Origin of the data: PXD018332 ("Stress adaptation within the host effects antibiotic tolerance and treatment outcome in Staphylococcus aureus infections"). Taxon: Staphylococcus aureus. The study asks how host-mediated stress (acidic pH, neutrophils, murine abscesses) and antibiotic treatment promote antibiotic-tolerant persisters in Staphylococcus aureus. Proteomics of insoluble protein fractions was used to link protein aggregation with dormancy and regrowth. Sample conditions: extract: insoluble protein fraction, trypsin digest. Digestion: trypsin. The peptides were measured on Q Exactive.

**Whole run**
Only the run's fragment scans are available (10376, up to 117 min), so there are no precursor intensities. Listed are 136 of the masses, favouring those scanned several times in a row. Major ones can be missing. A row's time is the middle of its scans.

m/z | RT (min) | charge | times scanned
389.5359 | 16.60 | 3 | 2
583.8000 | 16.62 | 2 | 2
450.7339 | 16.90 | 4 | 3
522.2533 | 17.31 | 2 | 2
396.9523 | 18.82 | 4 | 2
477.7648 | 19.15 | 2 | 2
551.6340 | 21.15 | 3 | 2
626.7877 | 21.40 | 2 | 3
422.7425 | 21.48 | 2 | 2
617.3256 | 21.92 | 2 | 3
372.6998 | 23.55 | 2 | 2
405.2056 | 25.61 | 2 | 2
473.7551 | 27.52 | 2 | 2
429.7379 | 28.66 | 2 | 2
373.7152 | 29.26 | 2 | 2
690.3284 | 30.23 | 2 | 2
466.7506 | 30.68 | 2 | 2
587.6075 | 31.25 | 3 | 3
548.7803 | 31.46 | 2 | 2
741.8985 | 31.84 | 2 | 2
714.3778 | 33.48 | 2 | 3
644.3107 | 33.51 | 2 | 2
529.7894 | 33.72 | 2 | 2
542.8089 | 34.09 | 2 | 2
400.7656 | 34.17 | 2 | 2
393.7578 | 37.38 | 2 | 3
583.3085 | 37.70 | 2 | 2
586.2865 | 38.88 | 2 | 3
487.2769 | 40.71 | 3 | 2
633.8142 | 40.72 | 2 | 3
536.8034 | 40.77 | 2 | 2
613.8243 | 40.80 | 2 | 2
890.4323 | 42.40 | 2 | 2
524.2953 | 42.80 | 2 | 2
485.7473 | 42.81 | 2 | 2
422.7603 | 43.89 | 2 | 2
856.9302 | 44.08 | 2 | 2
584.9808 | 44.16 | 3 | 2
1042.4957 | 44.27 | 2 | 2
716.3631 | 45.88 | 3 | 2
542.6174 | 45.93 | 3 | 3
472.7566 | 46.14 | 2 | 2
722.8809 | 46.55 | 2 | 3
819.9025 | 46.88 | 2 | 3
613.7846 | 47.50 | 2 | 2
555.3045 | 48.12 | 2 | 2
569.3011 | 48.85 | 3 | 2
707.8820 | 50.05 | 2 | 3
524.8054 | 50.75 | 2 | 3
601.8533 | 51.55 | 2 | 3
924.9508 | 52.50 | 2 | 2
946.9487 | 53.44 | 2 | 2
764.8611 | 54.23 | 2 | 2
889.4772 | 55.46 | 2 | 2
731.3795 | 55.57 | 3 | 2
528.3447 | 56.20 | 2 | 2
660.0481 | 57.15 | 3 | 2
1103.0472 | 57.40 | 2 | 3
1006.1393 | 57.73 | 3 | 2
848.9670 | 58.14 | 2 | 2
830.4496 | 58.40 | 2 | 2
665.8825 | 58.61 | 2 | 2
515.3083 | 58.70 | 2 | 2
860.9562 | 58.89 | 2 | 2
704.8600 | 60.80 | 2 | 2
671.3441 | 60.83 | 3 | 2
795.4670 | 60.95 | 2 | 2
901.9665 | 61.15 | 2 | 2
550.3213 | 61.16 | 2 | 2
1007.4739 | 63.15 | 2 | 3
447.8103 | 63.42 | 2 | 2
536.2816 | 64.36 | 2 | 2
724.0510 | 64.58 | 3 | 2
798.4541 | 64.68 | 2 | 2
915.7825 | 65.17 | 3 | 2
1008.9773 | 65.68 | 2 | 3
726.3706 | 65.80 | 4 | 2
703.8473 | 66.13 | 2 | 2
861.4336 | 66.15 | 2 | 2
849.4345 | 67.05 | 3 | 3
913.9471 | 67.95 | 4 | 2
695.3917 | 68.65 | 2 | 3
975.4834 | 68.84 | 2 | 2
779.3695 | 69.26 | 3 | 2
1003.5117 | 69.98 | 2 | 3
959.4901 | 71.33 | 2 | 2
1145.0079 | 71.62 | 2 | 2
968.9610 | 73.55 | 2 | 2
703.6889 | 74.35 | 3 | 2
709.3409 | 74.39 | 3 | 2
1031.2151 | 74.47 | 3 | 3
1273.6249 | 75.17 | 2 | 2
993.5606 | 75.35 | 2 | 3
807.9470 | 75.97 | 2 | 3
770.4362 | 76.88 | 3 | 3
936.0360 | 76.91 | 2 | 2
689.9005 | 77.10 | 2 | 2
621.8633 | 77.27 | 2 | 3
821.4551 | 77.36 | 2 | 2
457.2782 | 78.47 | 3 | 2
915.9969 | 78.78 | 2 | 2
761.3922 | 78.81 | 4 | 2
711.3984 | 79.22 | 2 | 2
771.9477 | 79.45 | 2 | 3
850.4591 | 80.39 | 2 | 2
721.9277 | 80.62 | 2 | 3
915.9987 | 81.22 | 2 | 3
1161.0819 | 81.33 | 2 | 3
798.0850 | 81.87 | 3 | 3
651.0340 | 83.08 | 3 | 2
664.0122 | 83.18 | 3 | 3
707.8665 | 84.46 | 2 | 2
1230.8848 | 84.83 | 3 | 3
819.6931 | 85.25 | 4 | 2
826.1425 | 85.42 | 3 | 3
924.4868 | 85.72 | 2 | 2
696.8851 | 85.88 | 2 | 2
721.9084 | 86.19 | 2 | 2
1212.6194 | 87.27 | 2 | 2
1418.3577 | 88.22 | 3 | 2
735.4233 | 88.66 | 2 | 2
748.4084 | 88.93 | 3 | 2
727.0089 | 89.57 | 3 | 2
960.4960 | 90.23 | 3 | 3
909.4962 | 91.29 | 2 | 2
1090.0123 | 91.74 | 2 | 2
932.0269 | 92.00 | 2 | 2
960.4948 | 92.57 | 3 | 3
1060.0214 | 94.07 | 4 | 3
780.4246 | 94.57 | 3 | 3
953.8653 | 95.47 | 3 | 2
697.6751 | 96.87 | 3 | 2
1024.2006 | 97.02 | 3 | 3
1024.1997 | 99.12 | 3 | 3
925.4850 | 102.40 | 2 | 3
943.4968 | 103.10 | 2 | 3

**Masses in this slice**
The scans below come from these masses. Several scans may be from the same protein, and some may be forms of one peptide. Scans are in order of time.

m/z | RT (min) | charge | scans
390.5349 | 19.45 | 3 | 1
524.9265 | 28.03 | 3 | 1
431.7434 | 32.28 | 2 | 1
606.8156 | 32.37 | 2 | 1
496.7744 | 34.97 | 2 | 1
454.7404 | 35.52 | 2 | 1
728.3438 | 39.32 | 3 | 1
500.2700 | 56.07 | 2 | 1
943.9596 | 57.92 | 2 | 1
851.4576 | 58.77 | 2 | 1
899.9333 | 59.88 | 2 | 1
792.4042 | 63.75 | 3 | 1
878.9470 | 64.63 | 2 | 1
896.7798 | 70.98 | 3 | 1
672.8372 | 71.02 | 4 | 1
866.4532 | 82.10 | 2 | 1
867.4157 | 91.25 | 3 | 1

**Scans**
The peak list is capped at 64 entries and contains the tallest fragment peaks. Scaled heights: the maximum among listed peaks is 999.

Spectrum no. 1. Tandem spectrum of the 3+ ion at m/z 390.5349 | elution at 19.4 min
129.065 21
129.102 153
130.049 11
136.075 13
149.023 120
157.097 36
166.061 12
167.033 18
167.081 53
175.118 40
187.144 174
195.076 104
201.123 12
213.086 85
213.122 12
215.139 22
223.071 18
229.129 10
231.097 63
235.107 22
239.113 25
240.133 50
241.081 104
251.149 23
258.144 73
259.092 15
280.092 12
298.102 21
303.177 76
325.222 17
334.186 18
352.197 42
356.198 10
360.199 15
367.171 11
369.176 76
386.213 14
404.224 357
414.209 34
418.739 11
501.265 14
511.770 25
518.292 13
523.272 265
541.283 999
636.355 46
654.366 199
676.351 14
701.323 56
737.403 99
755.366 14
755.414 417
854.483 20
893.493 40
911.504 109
Suggested sequence: EEGVTIHTGAR (prob. 99%)
Source protein: 4,4'-diaponeurosporene oxygenase (crtP, Q99R73)
Identified fragments:
  129.065 internal GA
  129.102 internal GV-CO
  157.097 internal GV
  175.118 y1
  187.144 internal TI-CO
  201.123 internal VT
  215.139 internal TI
  229.129 y2-NH3
  231.097 a2
  239.113 internal HT
  240.133 internal GVT-H2O
  241.081 b2-H2O
  251.149 internal IH
  258.144 internal GVT
  259.092 b2
  298.102 b3-H2O
  303.177 y3
  334.186 internal TIH-H2O
  352.197 internal TIH
  367.171 internal HTGA
  386.213 y4-H2O
  404.224 y4
  418.739 y8-H2O(2+)
  511.770 y10-H2O(2+)
  523.272 y5-H2O
  541.283 y5
  636.355 y6-H2O
  654.366 y6
  737.403 y7-H2O
  755.414 y7
  854.483 y8
  893.493 y9-H2O
  911.504 y9

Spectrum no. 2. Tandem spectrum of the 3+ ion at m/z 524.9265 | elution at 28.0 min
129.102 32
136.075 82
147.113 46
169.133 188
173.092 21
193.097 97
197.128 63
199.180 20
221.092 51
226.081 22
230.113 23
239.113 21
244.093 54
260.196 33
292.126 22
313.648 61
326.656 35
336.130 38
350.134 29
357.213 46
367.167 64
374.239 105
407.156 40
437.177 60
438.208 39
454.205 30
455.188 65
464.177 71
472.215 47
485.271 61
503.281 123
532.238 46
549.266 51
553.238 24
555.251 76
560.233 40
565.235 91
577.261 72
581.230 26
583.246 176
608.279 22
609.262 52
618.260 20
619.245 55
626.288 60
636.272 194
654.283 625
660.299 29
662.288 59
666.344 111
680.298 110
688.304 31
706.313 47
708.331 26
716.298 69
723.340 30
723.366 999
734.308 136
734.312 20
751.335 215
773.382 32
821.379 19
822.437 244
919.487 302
Suggested sequence: TDHTQAPVGYENIK (prob. 99%)
Source protein: 4,4'-diaponeurosporene oxygenase (crtP, Q99R73)
Identified fragments:
  129.102 y1-H2O
  136.075 immonium Y
  147.113 y1
  169.133 internal PV-CO
  193.097 internal GY-CO
  197.128 internal PV
  221.092 internal GY
  226.081 internal EN-H2O
  230.113 internal TQ
  239.113 internal HT
  244.093 internal EN
  260.196 y2
  292.126 b5(2+)
  336.130 b3-H2O
  350.134 internal GYE
  357.213 y3-NH3
  367.167 b7-H2O(2+)
  374.239 y3
  407.156 internal YEN
  437.177 b4-H2O
  438.208 internal HTQA
  455.188 b4
  464.177 internal GYEN
  485.271 y4-H2O
  503.281 y4
  555.251 a5
  565.235 b5-H2O
  583.246 b5
  626.288 a6
  636.272 b6-H2O
  654.283 b6
  660.299 internal PVGYEN
  666.344 y5
  723.340 a7
  723.366 y6
  734.312 b7-NH3
  751.335 b7
  822.437 y7
  919.487 y8

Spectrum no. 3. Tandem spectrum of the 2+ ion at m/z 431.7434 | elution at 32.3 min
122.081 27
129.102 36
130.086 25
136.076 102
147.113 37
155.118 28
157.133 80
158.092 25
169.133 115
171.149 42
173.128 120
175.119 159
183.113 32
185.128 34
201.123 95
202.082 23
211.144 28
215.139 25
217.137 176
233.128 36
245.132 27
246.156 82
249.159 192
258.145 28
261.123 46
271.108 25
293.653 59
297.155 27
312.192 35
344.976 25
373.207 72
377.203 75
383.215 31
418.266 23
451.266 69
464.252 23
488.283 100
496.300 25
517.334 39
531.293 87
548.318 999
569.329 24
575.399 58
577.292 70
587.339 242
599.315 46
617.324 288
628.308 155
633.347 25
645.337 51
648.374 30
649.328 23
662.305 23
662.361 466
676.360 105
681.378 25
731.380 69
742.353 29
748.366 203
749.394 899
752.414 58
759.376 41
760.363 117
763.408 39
Suggested sequence: ISNPYLR (prob. 99%)
Source protein: 4,4'-diaponeurosporene oxygenase (crtP, Q99R73)
Identified fragments:
  136.076 immonium Y
  158.092 y1-NH3
  173.128 a2
  175.119 y1
  183.113 b2-H2O
  201.123 b2
  202.082 internal SN
  233.128 internal PY-CO
  261.123 internal PY
  297.155 b3-H2O
  451.266 y3
  531.293 y4-NH3
  548.318 y4
  645.337 y5-NH3
  662.361 y5
  731.380 y6-H2O
  749.394 y6

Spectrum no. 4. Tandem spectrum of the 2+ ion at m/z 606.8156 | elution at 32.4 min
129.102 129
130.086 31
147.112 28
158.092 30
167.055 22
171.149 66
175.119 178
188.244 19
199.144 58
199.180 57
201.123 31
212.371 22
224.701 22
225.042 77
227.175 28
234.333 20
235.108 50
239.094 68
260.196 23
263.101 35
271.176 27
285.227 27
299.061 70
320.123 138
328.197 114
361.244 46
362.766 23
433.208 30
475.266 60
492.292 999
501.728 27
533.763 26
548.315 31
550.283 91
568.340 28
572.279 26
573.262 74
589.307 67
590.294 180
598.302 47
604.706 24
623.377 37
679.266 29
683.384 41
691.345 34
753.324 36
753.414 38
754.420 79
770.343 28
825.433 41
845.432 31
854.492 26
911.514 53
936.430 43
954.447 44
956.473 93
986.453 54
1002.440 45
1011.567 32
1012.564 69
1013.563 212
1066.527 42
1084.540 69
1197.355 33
Suggested sequence: KQMSDYVTIK (prob. 90%)
Source protein: 4,4'-diaponeurosporene oxygenase (crtP, Q99R73)
Identified fragments:
  129.102 y1-H2O
  130.086 y1-NH3
  147.112 y1
  260.196 y2
  361.244 y3
  533.763 b9(2+)
  598.302 precursor-NH3(2+)
  623.377 y5
  753.324 b6
  825.433 y7
  956.473 y8
  1066.527 b9
  1084.540 y9

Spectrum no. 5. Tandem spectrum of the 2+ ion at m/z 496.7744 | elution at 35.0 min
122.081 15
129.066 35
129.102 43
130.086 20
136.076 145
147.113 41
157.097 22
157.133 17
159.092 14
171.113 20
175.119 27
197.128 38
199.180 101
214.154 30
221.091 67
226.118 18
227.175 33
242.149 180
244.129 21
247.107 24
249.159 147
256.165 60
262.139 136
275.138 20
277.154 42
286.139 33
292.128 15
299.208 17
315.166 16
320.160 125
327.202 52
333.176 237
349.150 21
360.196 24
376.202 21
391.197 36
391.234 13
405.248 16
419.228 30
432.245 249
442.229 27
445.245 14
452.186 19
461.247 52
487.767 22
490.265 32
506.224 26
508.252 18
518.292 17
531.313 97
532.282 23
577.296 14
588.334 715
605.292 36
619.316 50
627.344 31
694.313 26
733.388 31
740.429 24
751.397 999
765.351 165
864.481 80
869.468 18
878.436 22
Suggested sequence: GAIYGVVADK (prob. 99%)
Source protein: 4,4'-diaponeurosporene oxygenase (crtP, Q99R73)
Identified fragments:
  129.066 b2
  129.102 y1-H2O
  130.086 y1-NH3
  136.076 immonium Y
  147.113 y1
  157.097 internal GV
  171.113 internal VA
  214.154 a3
  221.091 internal YG
  242.149 b3
  244.129 y2-H2O
  249.159 internal IY-CO
  256.165 internal GVV
  262.139 y2
  277.154 internal IY
  286.139 internal VAD
  315.166 y3-H2O
  320.160 internal YGV
  327.202 internal GVVA
  333.176 y3
  376.202 y7(2+)
  419.228 internal YGVV
  432.245 y4
  487.767 precursor-H2O(2+)
  531.313 y5
  588.334 y6
  733.388 y7-H2O
  751.397 y7
  864.481 y8

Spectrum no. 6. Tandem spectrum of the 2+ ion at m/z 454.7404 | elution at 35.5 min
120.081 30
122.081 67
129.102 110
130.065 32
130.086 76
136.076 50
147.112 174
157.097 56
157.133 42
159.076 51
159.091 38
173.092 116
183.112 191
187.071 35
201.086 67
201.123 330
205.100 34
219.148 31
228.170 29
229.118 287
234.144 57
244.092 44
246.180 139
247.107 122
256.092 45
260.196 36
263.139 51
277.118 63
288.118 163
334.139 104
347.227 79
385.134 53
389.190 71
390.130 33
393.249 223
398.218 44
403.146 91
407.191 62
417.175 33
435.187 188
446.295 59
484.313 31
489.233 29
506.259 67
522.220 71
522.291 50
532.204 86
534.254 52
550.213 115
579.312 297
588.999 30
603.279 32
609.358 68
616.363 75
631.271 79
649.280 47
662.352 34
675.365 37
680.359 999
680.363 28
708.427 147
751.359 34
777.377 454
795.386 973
Suggested sequence: LDTGEFVK (prob. 99%)
Source protein: 4,4'-diaponeurosporene oxygenase (crtP, Q99R73)
Identified fragments:
  120.081 immonium F
  129.102 y1-H2O
  130.086 y1-NH3
  147.112 y1
  159.076 internal TG
  187.071 internal GE
  201.123 a2
  228.170 y2-H2O
  229.118 b2
  246.180 y2
  277.118 internal EF
  288.118 internal TGE
  334.139 internal GEF
  389.190 y7-H2O(2+)
  393.249 y3
  403.146 internal DTGE
  435.187 internal TGEF
  522.291 y4
  579.312 y5
  662.352 y6-H2O
  680.363 y6
  777.377 y7-H2O
  795.386 y7
Likely co-fragmented peptide: AEVYVLSK, 2+, precursor 454.76. Ions: b2 201.086, y2 234.144, y3 347.227, y4 446.295, y5 609.358, b6 675.365, y6 708.427

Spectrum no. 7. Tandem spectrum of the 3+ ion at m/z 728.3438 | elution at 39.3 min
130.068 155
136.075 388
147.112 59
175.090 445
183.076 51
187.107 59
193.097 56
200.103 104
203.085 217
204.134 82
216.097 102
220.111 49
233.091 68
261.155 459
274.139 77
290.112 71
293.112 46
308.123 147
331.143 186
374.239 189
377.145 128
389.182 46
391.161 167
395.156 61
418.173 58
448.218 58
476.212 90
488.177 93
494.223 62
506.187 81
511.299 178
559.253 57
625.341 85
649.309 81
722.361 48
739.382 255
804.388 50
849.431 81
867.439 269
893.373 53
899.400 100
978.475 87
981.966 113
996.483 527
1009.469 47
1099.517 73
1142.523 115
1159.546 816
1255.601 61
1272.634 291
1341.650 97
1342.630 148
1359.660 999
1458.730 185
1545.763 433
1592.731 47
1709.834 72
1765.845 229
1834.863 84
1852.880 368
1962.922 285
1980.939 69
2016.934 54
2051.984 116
Suggested sequence: MAQSGYSVSLYEQNNHIGGK (prob. 99%)
Source protein: a variant or close relative of 4,4'-diaponeurosporene oxygenase (crtP, Q99R73)
Identified fragments:
  136.075 immonium Y
  147.112 y1
  175.090 a2
  187.107 y2-NH3
  200.103 internal AQ
  203.085 b2
  204.134 y2
  216.097 internal QS
  261.155 y3
  274.139 internal SVS
  290.112 internal SGY-H2O
  293.112 internal YE
  308.123 internal SGY
  331.143 b3
  374.239 y4
  395.156 internal SGYS
  418.173 b4
  511.299 y5
  625.341 y6
  722.361 y7-NH3
  739.382 y7
  867.439 y8
  893.373 b9-H2O
  978.475 y9-H2O
  981.966 y18-H2O(2+)
  996.483 y9
  1142.523 y10-NH3
  1159.546 y10
  1255.601 y11-NH3
  1272.634 y11
  1341.650 y12-H2O
  1342.630 y12-NH3
  1359.660 y12
  1458.730 y13
  1545.763 y14
  1765.845 y16
  1834.863 y17-H2O
  1852.880 y17
  1962.922 y18-H2O
  1980.939 y18
  2051.984 y19

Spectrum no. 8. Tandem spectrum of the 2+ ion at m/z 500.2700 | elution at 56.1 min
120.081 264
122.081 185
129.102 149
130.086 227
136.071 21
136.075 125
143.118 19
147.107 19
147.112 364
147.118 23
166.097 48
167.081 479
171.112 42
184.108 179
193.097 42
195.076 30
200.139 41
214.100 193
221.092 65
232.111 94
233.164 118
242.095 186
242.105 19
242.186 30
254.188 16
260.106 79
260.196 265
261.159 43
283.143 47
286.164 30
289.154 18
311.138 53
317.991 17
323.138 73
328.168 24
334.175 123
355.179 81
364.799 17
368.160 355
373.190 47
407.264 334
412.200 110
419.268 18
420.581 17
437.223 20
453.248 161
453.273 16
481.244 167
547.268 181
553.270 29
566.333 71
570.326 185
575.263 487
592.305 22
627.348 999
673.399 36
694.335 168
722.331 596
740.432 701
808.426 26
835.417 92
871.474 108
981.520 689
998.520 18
Suggested sequence: QMLGYFIK (prob. 99%)
Source protein: 4,4'-diaponeurosporene oxygenase (crtP, Q99R73)
Identified fragments:
  120.081 immonium F
  129.102 y1-H2O
  130.086 y1-NH3
  136.075 immonium Y
  143.118 internal LG-CO
  147.112 y1
  171.112 internal LG
  193.097 internal GY-CO
  221.092 internal GY
  232.111 a2
  233.164 internal FI-CO
  242.095 b2-H2O
  242.186 y2-H2O
  260.106 b2
  260.196 y2
  261.159 internal FI
  283.143 internal YF-CO
  311.138 internal YF
  334.175 internal LGY
  355.179 b3-H2O
  368.160 internal GYF
  373.190 b3
  407.264 y3
  412.200 b4-H2O
  481.244 internal LGYF
  570.326 y4
  575.263 b5-H2O
  627.348 y5
  722.331 b6-H2O
  740.432 y6
  835.417 b7-H2O
  871.474 y7

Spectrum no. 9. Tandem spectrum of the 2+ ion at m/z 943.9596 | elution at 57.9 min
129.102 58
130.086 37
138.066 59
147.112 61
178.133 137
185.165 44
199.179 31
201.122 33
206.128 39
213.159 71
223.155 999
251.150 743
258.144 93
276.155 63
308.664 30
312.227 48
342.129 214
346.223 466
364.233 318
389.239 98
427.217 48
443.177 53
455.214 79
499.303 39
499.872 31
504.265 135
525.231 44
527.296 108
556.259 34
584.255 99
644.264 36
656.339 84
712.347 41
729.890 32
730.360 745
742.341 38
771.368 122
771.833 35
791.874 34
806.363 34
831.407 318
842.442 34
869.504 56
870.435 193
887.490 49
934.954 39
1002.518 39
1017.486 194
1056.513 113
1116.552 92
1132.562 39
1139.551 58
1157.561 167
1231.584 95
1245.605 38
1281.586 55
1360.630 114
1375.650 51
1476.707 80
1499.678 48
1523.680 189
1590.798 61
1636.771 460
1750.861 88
Suggested sequence: HIIYEDVWTPEDIEK (prob. 99%)
Source protein: 4,4'-diaponeurosporene oxygenase (crtP, Q99R73)
Identified fragments:
  129.102 y1-H2O
  130.086 y1-NH3
  147.112 y1
  223.155 a2
  251.150 b2
  258.144 y2-H2O
  276.155 y2
  342.129 internal PED
  346.223 b3-H2O
  364.233 b3
  389.239 y3
  443.177 internal TPED
  455.214 internal PEDI
  499.303 a4
  504.265 y4
  527.296 b4
  584.255 internal PEDIE
  656.339 b5
  712.347 y6-H2O
  730.360 y6
  771.368 b6
  831.407 y7
  842.442 a7
  870.435 b7
  934.954 precursor-H2O(2+)
  1017.486 y8
  1056.513 b8
  1116.552 y9
  1139.551 b9-H2O
  1157.561 b9
  1231.584 y10
  1360.630 y11
  1523.680 y12
  1636.771 y13

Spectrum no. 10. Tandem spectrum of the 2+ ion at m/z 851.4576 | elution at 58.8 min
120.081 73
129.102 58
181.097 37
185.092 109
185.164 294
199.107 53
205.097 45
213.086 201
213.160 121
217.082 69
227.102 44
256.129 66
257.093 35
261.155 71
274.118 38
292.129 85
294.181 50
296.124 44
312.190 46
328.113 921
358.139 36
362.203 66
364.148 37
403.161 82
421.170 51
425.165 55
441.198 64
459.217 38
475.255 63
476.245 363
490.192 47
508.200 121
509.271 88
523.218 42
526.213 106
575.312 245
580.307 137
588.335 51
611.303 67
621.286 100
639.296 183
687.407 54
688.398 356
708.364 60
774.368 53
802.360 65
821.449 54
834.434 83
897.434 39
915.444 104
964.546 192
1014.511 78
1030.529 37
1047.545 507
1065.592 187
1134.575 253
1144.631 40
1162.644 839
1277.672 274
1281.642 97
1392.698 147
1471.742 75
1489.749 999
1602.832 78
Suggested sequence: VLPDDPTIYLVNTNK (prob. 99%)
Source protein: 4,4'-diaponeurosporene oxygenase (crtP, Q99R73)
Identified fragments:
  129.102 y1-H2O
  181.097 internal PT-H2O
  185.092 internal PD-CO
  185.164 a2
  199.107 internal PT
  213.086 internal PD
  213.160 b2
  261.155 y2
  294.181 internal PTI-H2O
  312.190 internal PTI
  328.113 internal PDD
  362.203 y3
  425.165 internal PDDP
  441.198 internal LPDD
  459.217 y4-NH3
  475.255 internal PTIY
  476.245 y4
  526.213 internal PDDPT
  575.312 y5
  588.335 internal PTIYL
  639.296 internal PDDPTI
  687.407 internal PTIYLV
  688.398 y6
  834.434 y7-NH3
  964.546 y8
  1014.511 b9
  1065.592 y9
  1144.631 y10-H2O
  1162.644 y10
  1277.672 y11
  1392.698 y12
  1471.742 y13-H2O
  1489.749 y13
  1602.832 y14

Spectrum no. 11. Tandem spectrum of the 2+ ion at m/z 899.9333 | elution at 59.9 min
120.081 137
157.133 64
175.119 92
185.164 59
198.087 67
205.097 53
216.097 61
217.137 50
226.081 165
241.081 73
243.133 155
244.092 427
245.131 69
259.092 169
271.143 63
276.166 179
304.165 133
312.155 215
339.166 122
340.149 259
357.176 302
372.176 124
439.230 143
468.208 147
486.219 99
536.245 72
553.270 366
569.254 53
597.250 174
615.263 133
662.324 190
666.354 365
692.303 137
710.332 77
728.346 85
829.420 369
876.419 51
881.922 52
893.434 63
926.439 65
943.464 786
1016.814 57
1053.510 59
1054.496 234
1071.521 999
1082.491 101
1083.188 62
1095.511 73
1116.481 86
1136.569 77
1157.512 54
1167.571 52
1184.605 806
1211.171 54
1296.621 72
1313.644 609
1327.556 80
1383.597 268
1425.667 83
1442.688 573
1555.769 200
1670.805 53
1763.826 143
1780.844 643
Suggested sequence: QDIEELQNYLNYTR (prob. 99%)
Source protein: 4,4'-diaponeurosporene oxygenase (crtP, Q99R73)
Identified fragments:
  175.119 y1
  216.097 a2
  226.081 b2-H2O
  241.081 internal EE-H2O
  243.133 internal IE
  244.092 b2
  259.092 internal EE
  276.166 y2
  339.166 b3-H2O
  340.149 b3-NH3
  357.176 b3
  372.176 internal IEE
  439.230 y3
  468.208 b4-H2O
  486.219 b4
  536.245 y4-NH3
  553.270 y4
  597.250 b5-H2O
  615.263 b5
  666.354 y5
  710.332 b6-H2O
  728.346 b6
  829.420 y6
  926.439 y7-NH3
  943.464 y7
  1053.510 y8-H2O
  1054.496 y8-NH3
  1071.521 y8
  1116.481 b9-NH3
  1167.571 y9-NH3
  1184.605 y9
  1296.621 y10-NH3
  1313.644 y10
  1425.667 y11-NH3
  1442.688 y11
  1555.769 y12
  1670.805 y13

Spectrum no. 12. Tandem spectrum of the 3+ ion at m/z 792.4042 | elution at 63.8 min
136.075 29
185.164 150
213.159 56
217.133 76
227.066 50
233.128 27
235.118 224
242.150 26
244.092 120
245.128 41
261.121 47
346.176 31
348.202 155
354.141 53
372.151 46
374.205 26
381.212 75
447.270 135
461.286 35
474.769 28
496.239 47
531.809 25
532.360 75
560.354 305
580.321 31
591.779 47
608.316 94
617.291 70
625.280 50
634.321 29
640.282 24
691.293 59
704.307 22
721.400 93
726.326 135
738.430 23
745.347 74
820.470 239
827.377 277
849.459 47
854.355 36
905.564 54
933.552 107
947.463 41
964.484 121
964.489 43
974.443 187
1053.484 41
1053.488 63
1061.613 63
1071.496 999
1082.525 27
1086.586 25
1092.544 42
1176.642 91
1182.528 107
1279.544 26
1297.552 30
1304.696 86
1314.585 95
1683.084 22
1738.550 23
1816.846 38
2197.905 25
Suggested sequence: VLPHIPYIQDQPFTTEDYAK (prob. 99%)
Source protein: 4,4'-diaponeurosporene oxygenase (crtP, Q99R73)
Identified fragments:
  136.075 immonium Y
  185.164 a2
  213.159 b2
  217.133 internal PF-CO
  233.128 internal PY-CO
  235.118 internal PH
  242.150 internal IQ
  244.092 internal QD
  245.128 internal PF
  261.121 internal PY
  346.176 internal PFT
  348.202 internal LPH
  372.151 internal QDQ
  374.205 internal IPY
  381.212 y3
  447.270 b4
  461.286 internal LPHI
  496.239 y4
  532.360 a5
  560.354 b5
  608.316 internal PHIPY
  617.291 internal PYIQD
  625.280 y5
  691.293 internal PFTTED
  721.400 internal PHIPYI
  726.326 y6
  745.347 internal PYIQDQ
  820.470 b7
  827.377 y7
  905.564 a8
  933.552 b8
  974.443 y8
  1053.488 y9-H2O
  1061.613 b9
  1071.496 y9
  1176.642 b10
  1182.528 y10-NH3
  1297.552 y11-NH3
  1304.696 b11
  1314.585 y11

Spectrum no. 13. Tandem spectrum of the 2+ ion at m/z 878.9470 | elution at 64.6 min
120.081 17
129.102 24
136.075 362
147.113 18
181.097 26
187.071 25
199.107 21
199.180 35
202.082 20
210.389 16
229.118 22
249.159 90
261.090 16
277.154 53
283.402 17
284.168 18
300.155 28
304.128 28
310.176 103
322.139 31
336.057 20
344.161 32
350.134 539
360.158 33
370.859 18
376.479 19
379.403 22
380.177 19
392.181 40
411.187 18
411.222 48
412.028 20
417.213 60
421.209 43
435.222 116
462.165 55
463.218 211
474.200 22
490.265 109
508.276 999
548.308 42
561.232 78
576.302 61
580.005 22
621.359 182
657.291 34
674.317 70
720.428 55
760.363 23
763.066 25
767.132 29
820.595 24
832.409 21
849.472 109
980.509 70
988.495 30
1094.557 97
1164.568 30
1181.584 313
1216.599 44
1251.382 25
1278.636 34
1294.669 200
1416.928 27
Suggested sequence: ADYIISNMEVIPTYK (prob. 99%)
Source protein: 4,4'-diaponeurosporene oxygenase (crtP, Q99R73)
Identified fragments:
  129.102 y1-H2O
  136.075 immonium Y
  147.113 y1
  181.097 internal PT-H2O
  187.071 b2
  199.107 internal PT
  202.082 internal SN
  229.118 internal EV
  249.159 internal YI-CO
  261.090 internal ME
  277.154 internal YI
  310.176 y2
  322.139 a3
  350.134 b3
  360.158 internal MEV
  392.181 internal DYI
  411.222 y3
  435.222 a4
  462.165 internal SNME
  463.218 b4
  474.200 internal NMEV
  490.265 y4-H2O
  508.276 y4
  548.308 a5
  576.302 b5
  621.359 y5
  720.428 y6
  849.472 y7
  980.509 y8
  1094.557 y9
  1164.568 y10-NH3
  1181.584 y10
  1294.669 y11

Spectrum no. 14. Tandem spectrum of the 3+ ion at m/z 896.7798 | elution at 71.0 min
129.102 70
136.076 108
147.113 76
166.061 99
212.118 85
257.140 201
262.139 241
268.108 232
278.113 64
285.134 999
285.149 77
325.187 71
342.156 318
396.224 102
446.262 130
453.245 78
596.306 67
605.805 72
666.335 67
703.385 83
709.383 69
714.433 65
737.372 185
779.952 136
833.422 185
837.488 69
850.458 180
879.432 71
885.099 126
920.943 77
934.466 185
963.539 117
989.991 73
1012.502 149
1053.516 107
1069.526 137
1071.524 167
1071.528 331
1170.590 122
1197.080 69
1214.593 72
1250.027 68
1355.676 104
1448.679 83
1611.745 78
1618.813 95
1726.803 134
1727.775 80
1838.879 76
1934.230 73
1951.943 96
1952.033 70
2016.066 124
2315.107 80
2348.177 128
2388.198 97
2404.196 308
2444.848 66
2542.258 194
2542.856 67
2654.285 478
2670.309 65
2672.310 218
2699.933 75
Suggested sequence: FHGPLNALINYDYVHTMQQAIDK (prob. 99%)
Source protein: 4,4'-diaponeurosporene oxygenase (crtP, Q99R73)
Identified fragments:
  129.102 y1-H2O
  136.076 immonium Y
  147.113 y1
  257.140 a2
  262.139 y2
  278.113 internal NY
  285.134 b2
  325.187 internal PLN
  342.156 b3
  396.224 internal PLNA
  446.262 y4
  666.335 b6
  737.372 b7
  833.422 y7
  850.458 b8
  934.466 y8
  963.539 b9
  1053.516 y9-H2O
  1071.524 y9
  1170.590 y10
  1355.676 b12
  1448.679 y12
  1611.745 y13
  1838.879 y15
  1951.943 y16
  2404.196 y21

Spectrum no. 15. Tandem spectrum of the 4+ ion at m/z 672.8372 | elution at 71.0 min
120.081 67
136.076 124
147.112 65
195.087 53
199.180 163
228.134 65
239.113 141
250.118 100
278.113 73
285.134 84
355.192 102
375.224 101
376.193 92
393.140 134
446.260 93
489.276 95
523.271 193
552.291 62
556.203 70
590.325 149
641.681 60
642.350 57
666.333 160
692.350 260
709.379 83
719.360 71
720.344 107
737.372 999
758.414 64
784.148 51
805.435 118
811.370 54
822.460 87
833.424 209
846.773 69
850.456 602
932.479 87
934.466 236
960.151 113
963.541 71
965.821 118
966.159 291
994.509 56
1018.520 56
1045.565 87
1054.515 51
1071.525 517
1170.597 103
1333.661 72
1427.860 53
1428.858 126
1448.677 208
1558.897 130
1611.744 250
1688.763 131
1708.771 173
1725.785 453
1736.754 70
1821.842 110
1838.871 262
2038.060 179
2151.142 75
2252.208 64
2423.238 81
The same neutral mass as scan 14, in a different charge state and at about the same time. The peaks in common include scan 14's y4, y7, y8, y9, y10, y12, y13 and y15.
Suggested sequence: FHGPLNALINYDYVHTMQQAIDK (prob. 99%)
Source protein: 4,4'-diaponeurosporene oxygenase (crtP, Q99R73)
Identified fragments:
  120.081 immonium F
  136.076 immonium Y
  147.112 y1
  195.087 internal HG
  228.134 internal LN
  239.113 internal HT
  250.118 internal NY-CO
  278.113 internal NY
  285.134 b2
  375.224 y3
  393.140 internal NYD
  446.260 y4
  552.291 b5
  556.203 internal NYDY
  666.333 b6
  709.379 a7
  719.360 b7-H2O
  720.344 b7-NH3
  737.372 b7
  822.460 a8
  833.424 y7
  850.456 b8
  934.466 y8
  963.541 b9
  1071.525 y9
  1170.597 y10
  1333.661 y11
  1448.677 y12
  1611.744 y13
  1708.771 y14-NH3
  1725.785 y14
  1821.842 y15-NH3
  1838.871 y15

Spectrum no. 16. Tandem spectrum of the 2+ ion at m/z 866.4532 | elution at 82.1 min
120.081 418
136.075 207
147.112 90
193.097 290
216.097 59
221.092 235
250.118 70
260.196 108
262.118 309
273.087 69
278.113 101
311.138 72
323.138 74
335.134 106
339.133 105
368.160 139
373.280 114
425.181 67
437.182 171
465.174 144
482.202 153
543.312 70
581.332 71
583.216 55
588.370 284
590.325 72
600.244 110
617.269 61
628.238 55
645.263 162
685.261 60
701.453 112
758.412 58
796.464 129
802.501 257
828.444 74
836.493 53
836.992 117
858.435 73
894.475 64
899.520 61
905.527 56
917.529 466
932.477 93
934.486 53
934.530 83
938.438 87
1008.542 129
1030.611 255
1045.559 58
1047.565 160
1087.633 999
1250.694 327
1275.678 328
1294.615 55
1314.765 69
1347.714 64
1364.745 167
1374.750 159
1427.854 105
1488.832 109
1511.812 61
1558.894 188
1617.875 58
Suggested sequence: GYFNYGLDTLSQIIK (prob. 99%)
Source protein: 4,4'-diaponeurosporene oxygenase (crtP, Q99R73)
Identified fragments:
  120.081 immonium F
  136.075 immonium Y
  147.112 y1
  193.097 a2
  216.097 internal SQ
  221.092 b2
  250.118 internal NY-CO
  260.196 y2
  262.118 internal FN
  278.113 internal NY
  311.138 internal YF
  335.134 internal NYG
  368.160 b3
  373.280 y3
  425.181 internal YFN
  465.174 b4-NH3
  482.202 b4
  588.370 y5
  617.269 a5
  628.238 b5-NH3
  645.263 b5
  685.261 b6-NH3
  701.453 y6
  802.501 y7
  899.520 y8-H2O
  917.529 y8
  1030.611 y9
  1087.633 y10
  1250.694 y11
  1347.714 y12-NH3
  1364.745 y12
  1511.812 y13

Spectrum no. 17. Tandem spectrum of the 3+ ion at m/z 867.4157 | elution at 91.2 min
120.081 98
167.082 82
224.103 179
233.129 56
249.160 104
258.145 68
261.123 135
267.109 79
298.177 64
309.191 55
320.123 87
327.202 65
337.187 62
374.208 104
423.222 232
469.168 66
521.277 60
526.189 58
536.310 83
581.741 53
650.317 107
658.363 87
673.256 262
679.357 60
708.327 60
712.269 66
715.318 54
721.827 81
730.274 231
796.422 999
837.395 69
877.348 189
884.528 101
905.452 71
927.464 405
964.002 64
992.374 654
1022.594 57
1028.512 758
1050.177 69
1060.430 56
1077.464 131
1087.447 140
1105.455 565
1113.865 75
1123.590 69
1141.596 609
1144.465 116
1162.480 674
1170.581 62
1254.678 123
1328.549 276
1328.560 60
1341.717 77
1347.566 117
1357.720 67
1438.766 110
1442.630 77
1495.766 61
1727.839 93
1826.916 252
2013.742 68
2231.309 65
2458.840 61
Suggested sequence: HESDGFGFDLGPSILTMPYIFEK (prob. 99%)
Source protein: 4,4'-diaponeurosporene oxygenase (crtP, Q99R73)
Identified fragments:
  120.081 immonium F
  233.129 internal PY-CO
  258.145 y2-H2O
  261.123 internal PY
  267.109 b2
  298.177 internal PSI
  320.123 internal DGF
  374.208 internal PYI
  423.222 y3
  469.168 b4
  521.277 internal PYIF
  526.189 b5
  536.310 y4
  581.741 b11(2+)
  650.317 internal PYIFE
  673.256 b6
  712.269 b7-H2O
  730.274 b7
  796.422 y6
  837.395 b16(2+)
  877.348 b8
  927.464 y7
  992.374 b9
  1028.512 y8
  1077.464 a10
  1087.447 b10-H2O
  1105.455 b10
  1123.590 y9-H2O
  1141.596 y9
  1144.465 b11-H2O
  1162.480 b11
  1254.678 y10
  1328.549 b13-H2O
  1341.717 y11
  1438.766 y12

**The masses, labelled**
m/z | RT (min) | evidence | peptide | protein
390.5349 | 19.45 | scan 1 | EEGVTIHTGAR | crtP
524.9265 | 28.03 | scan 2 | TDHTQAPVGYENIK | crtP
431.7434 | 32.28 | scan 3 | ISNPYLR | crtP
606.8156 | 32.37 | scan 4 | KQMSDYVTIK | crtP
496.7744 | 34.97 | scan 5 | GAIYGVVADK | crtP
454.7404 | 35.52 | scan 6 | LDTGEFVK | crtP
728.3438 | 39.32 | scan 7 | MAQSGYSVSLYEQNNHIGGK | a variant or close relative of crtP
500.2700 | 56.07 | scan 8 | QMLGYFIK | crtP
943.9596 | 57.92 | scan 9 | HIIYEDVWTPEDIEK | crtP
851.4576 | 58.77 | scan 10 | VLPDDPTIYLVNTNK | crtP
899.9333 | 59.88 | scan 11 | QDIEELQNYLNYTR | crtP
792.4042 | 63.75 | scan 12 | VLPHIPYIQDQPFTTEDYAK | crtP
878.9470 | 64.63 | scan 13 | ADYIISNMEVIPTYK | crtP
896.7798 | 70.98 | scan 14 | FHGPLNALINYDYVHTMQQAIDK | crtP
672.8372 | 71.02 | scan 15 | FHGPLNALINYDYVHTMQQAIDK | crtP
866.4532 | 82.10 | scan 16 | GYFNYGLDTLSQIIK | crtP
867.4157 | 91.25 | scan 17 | HESDGFGFDLGPSILTMPYIFEK | crtP

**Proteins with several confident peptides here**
- Scans 1, 2, 3, 4, 5, 6, 7, 8, 9, 10, 11, 12, 13, 14, 15, 16 and 17: 16 peptides of 4,4'-diaponeurosporene oxygenase (crtP, Q99R73) or of its close relatives.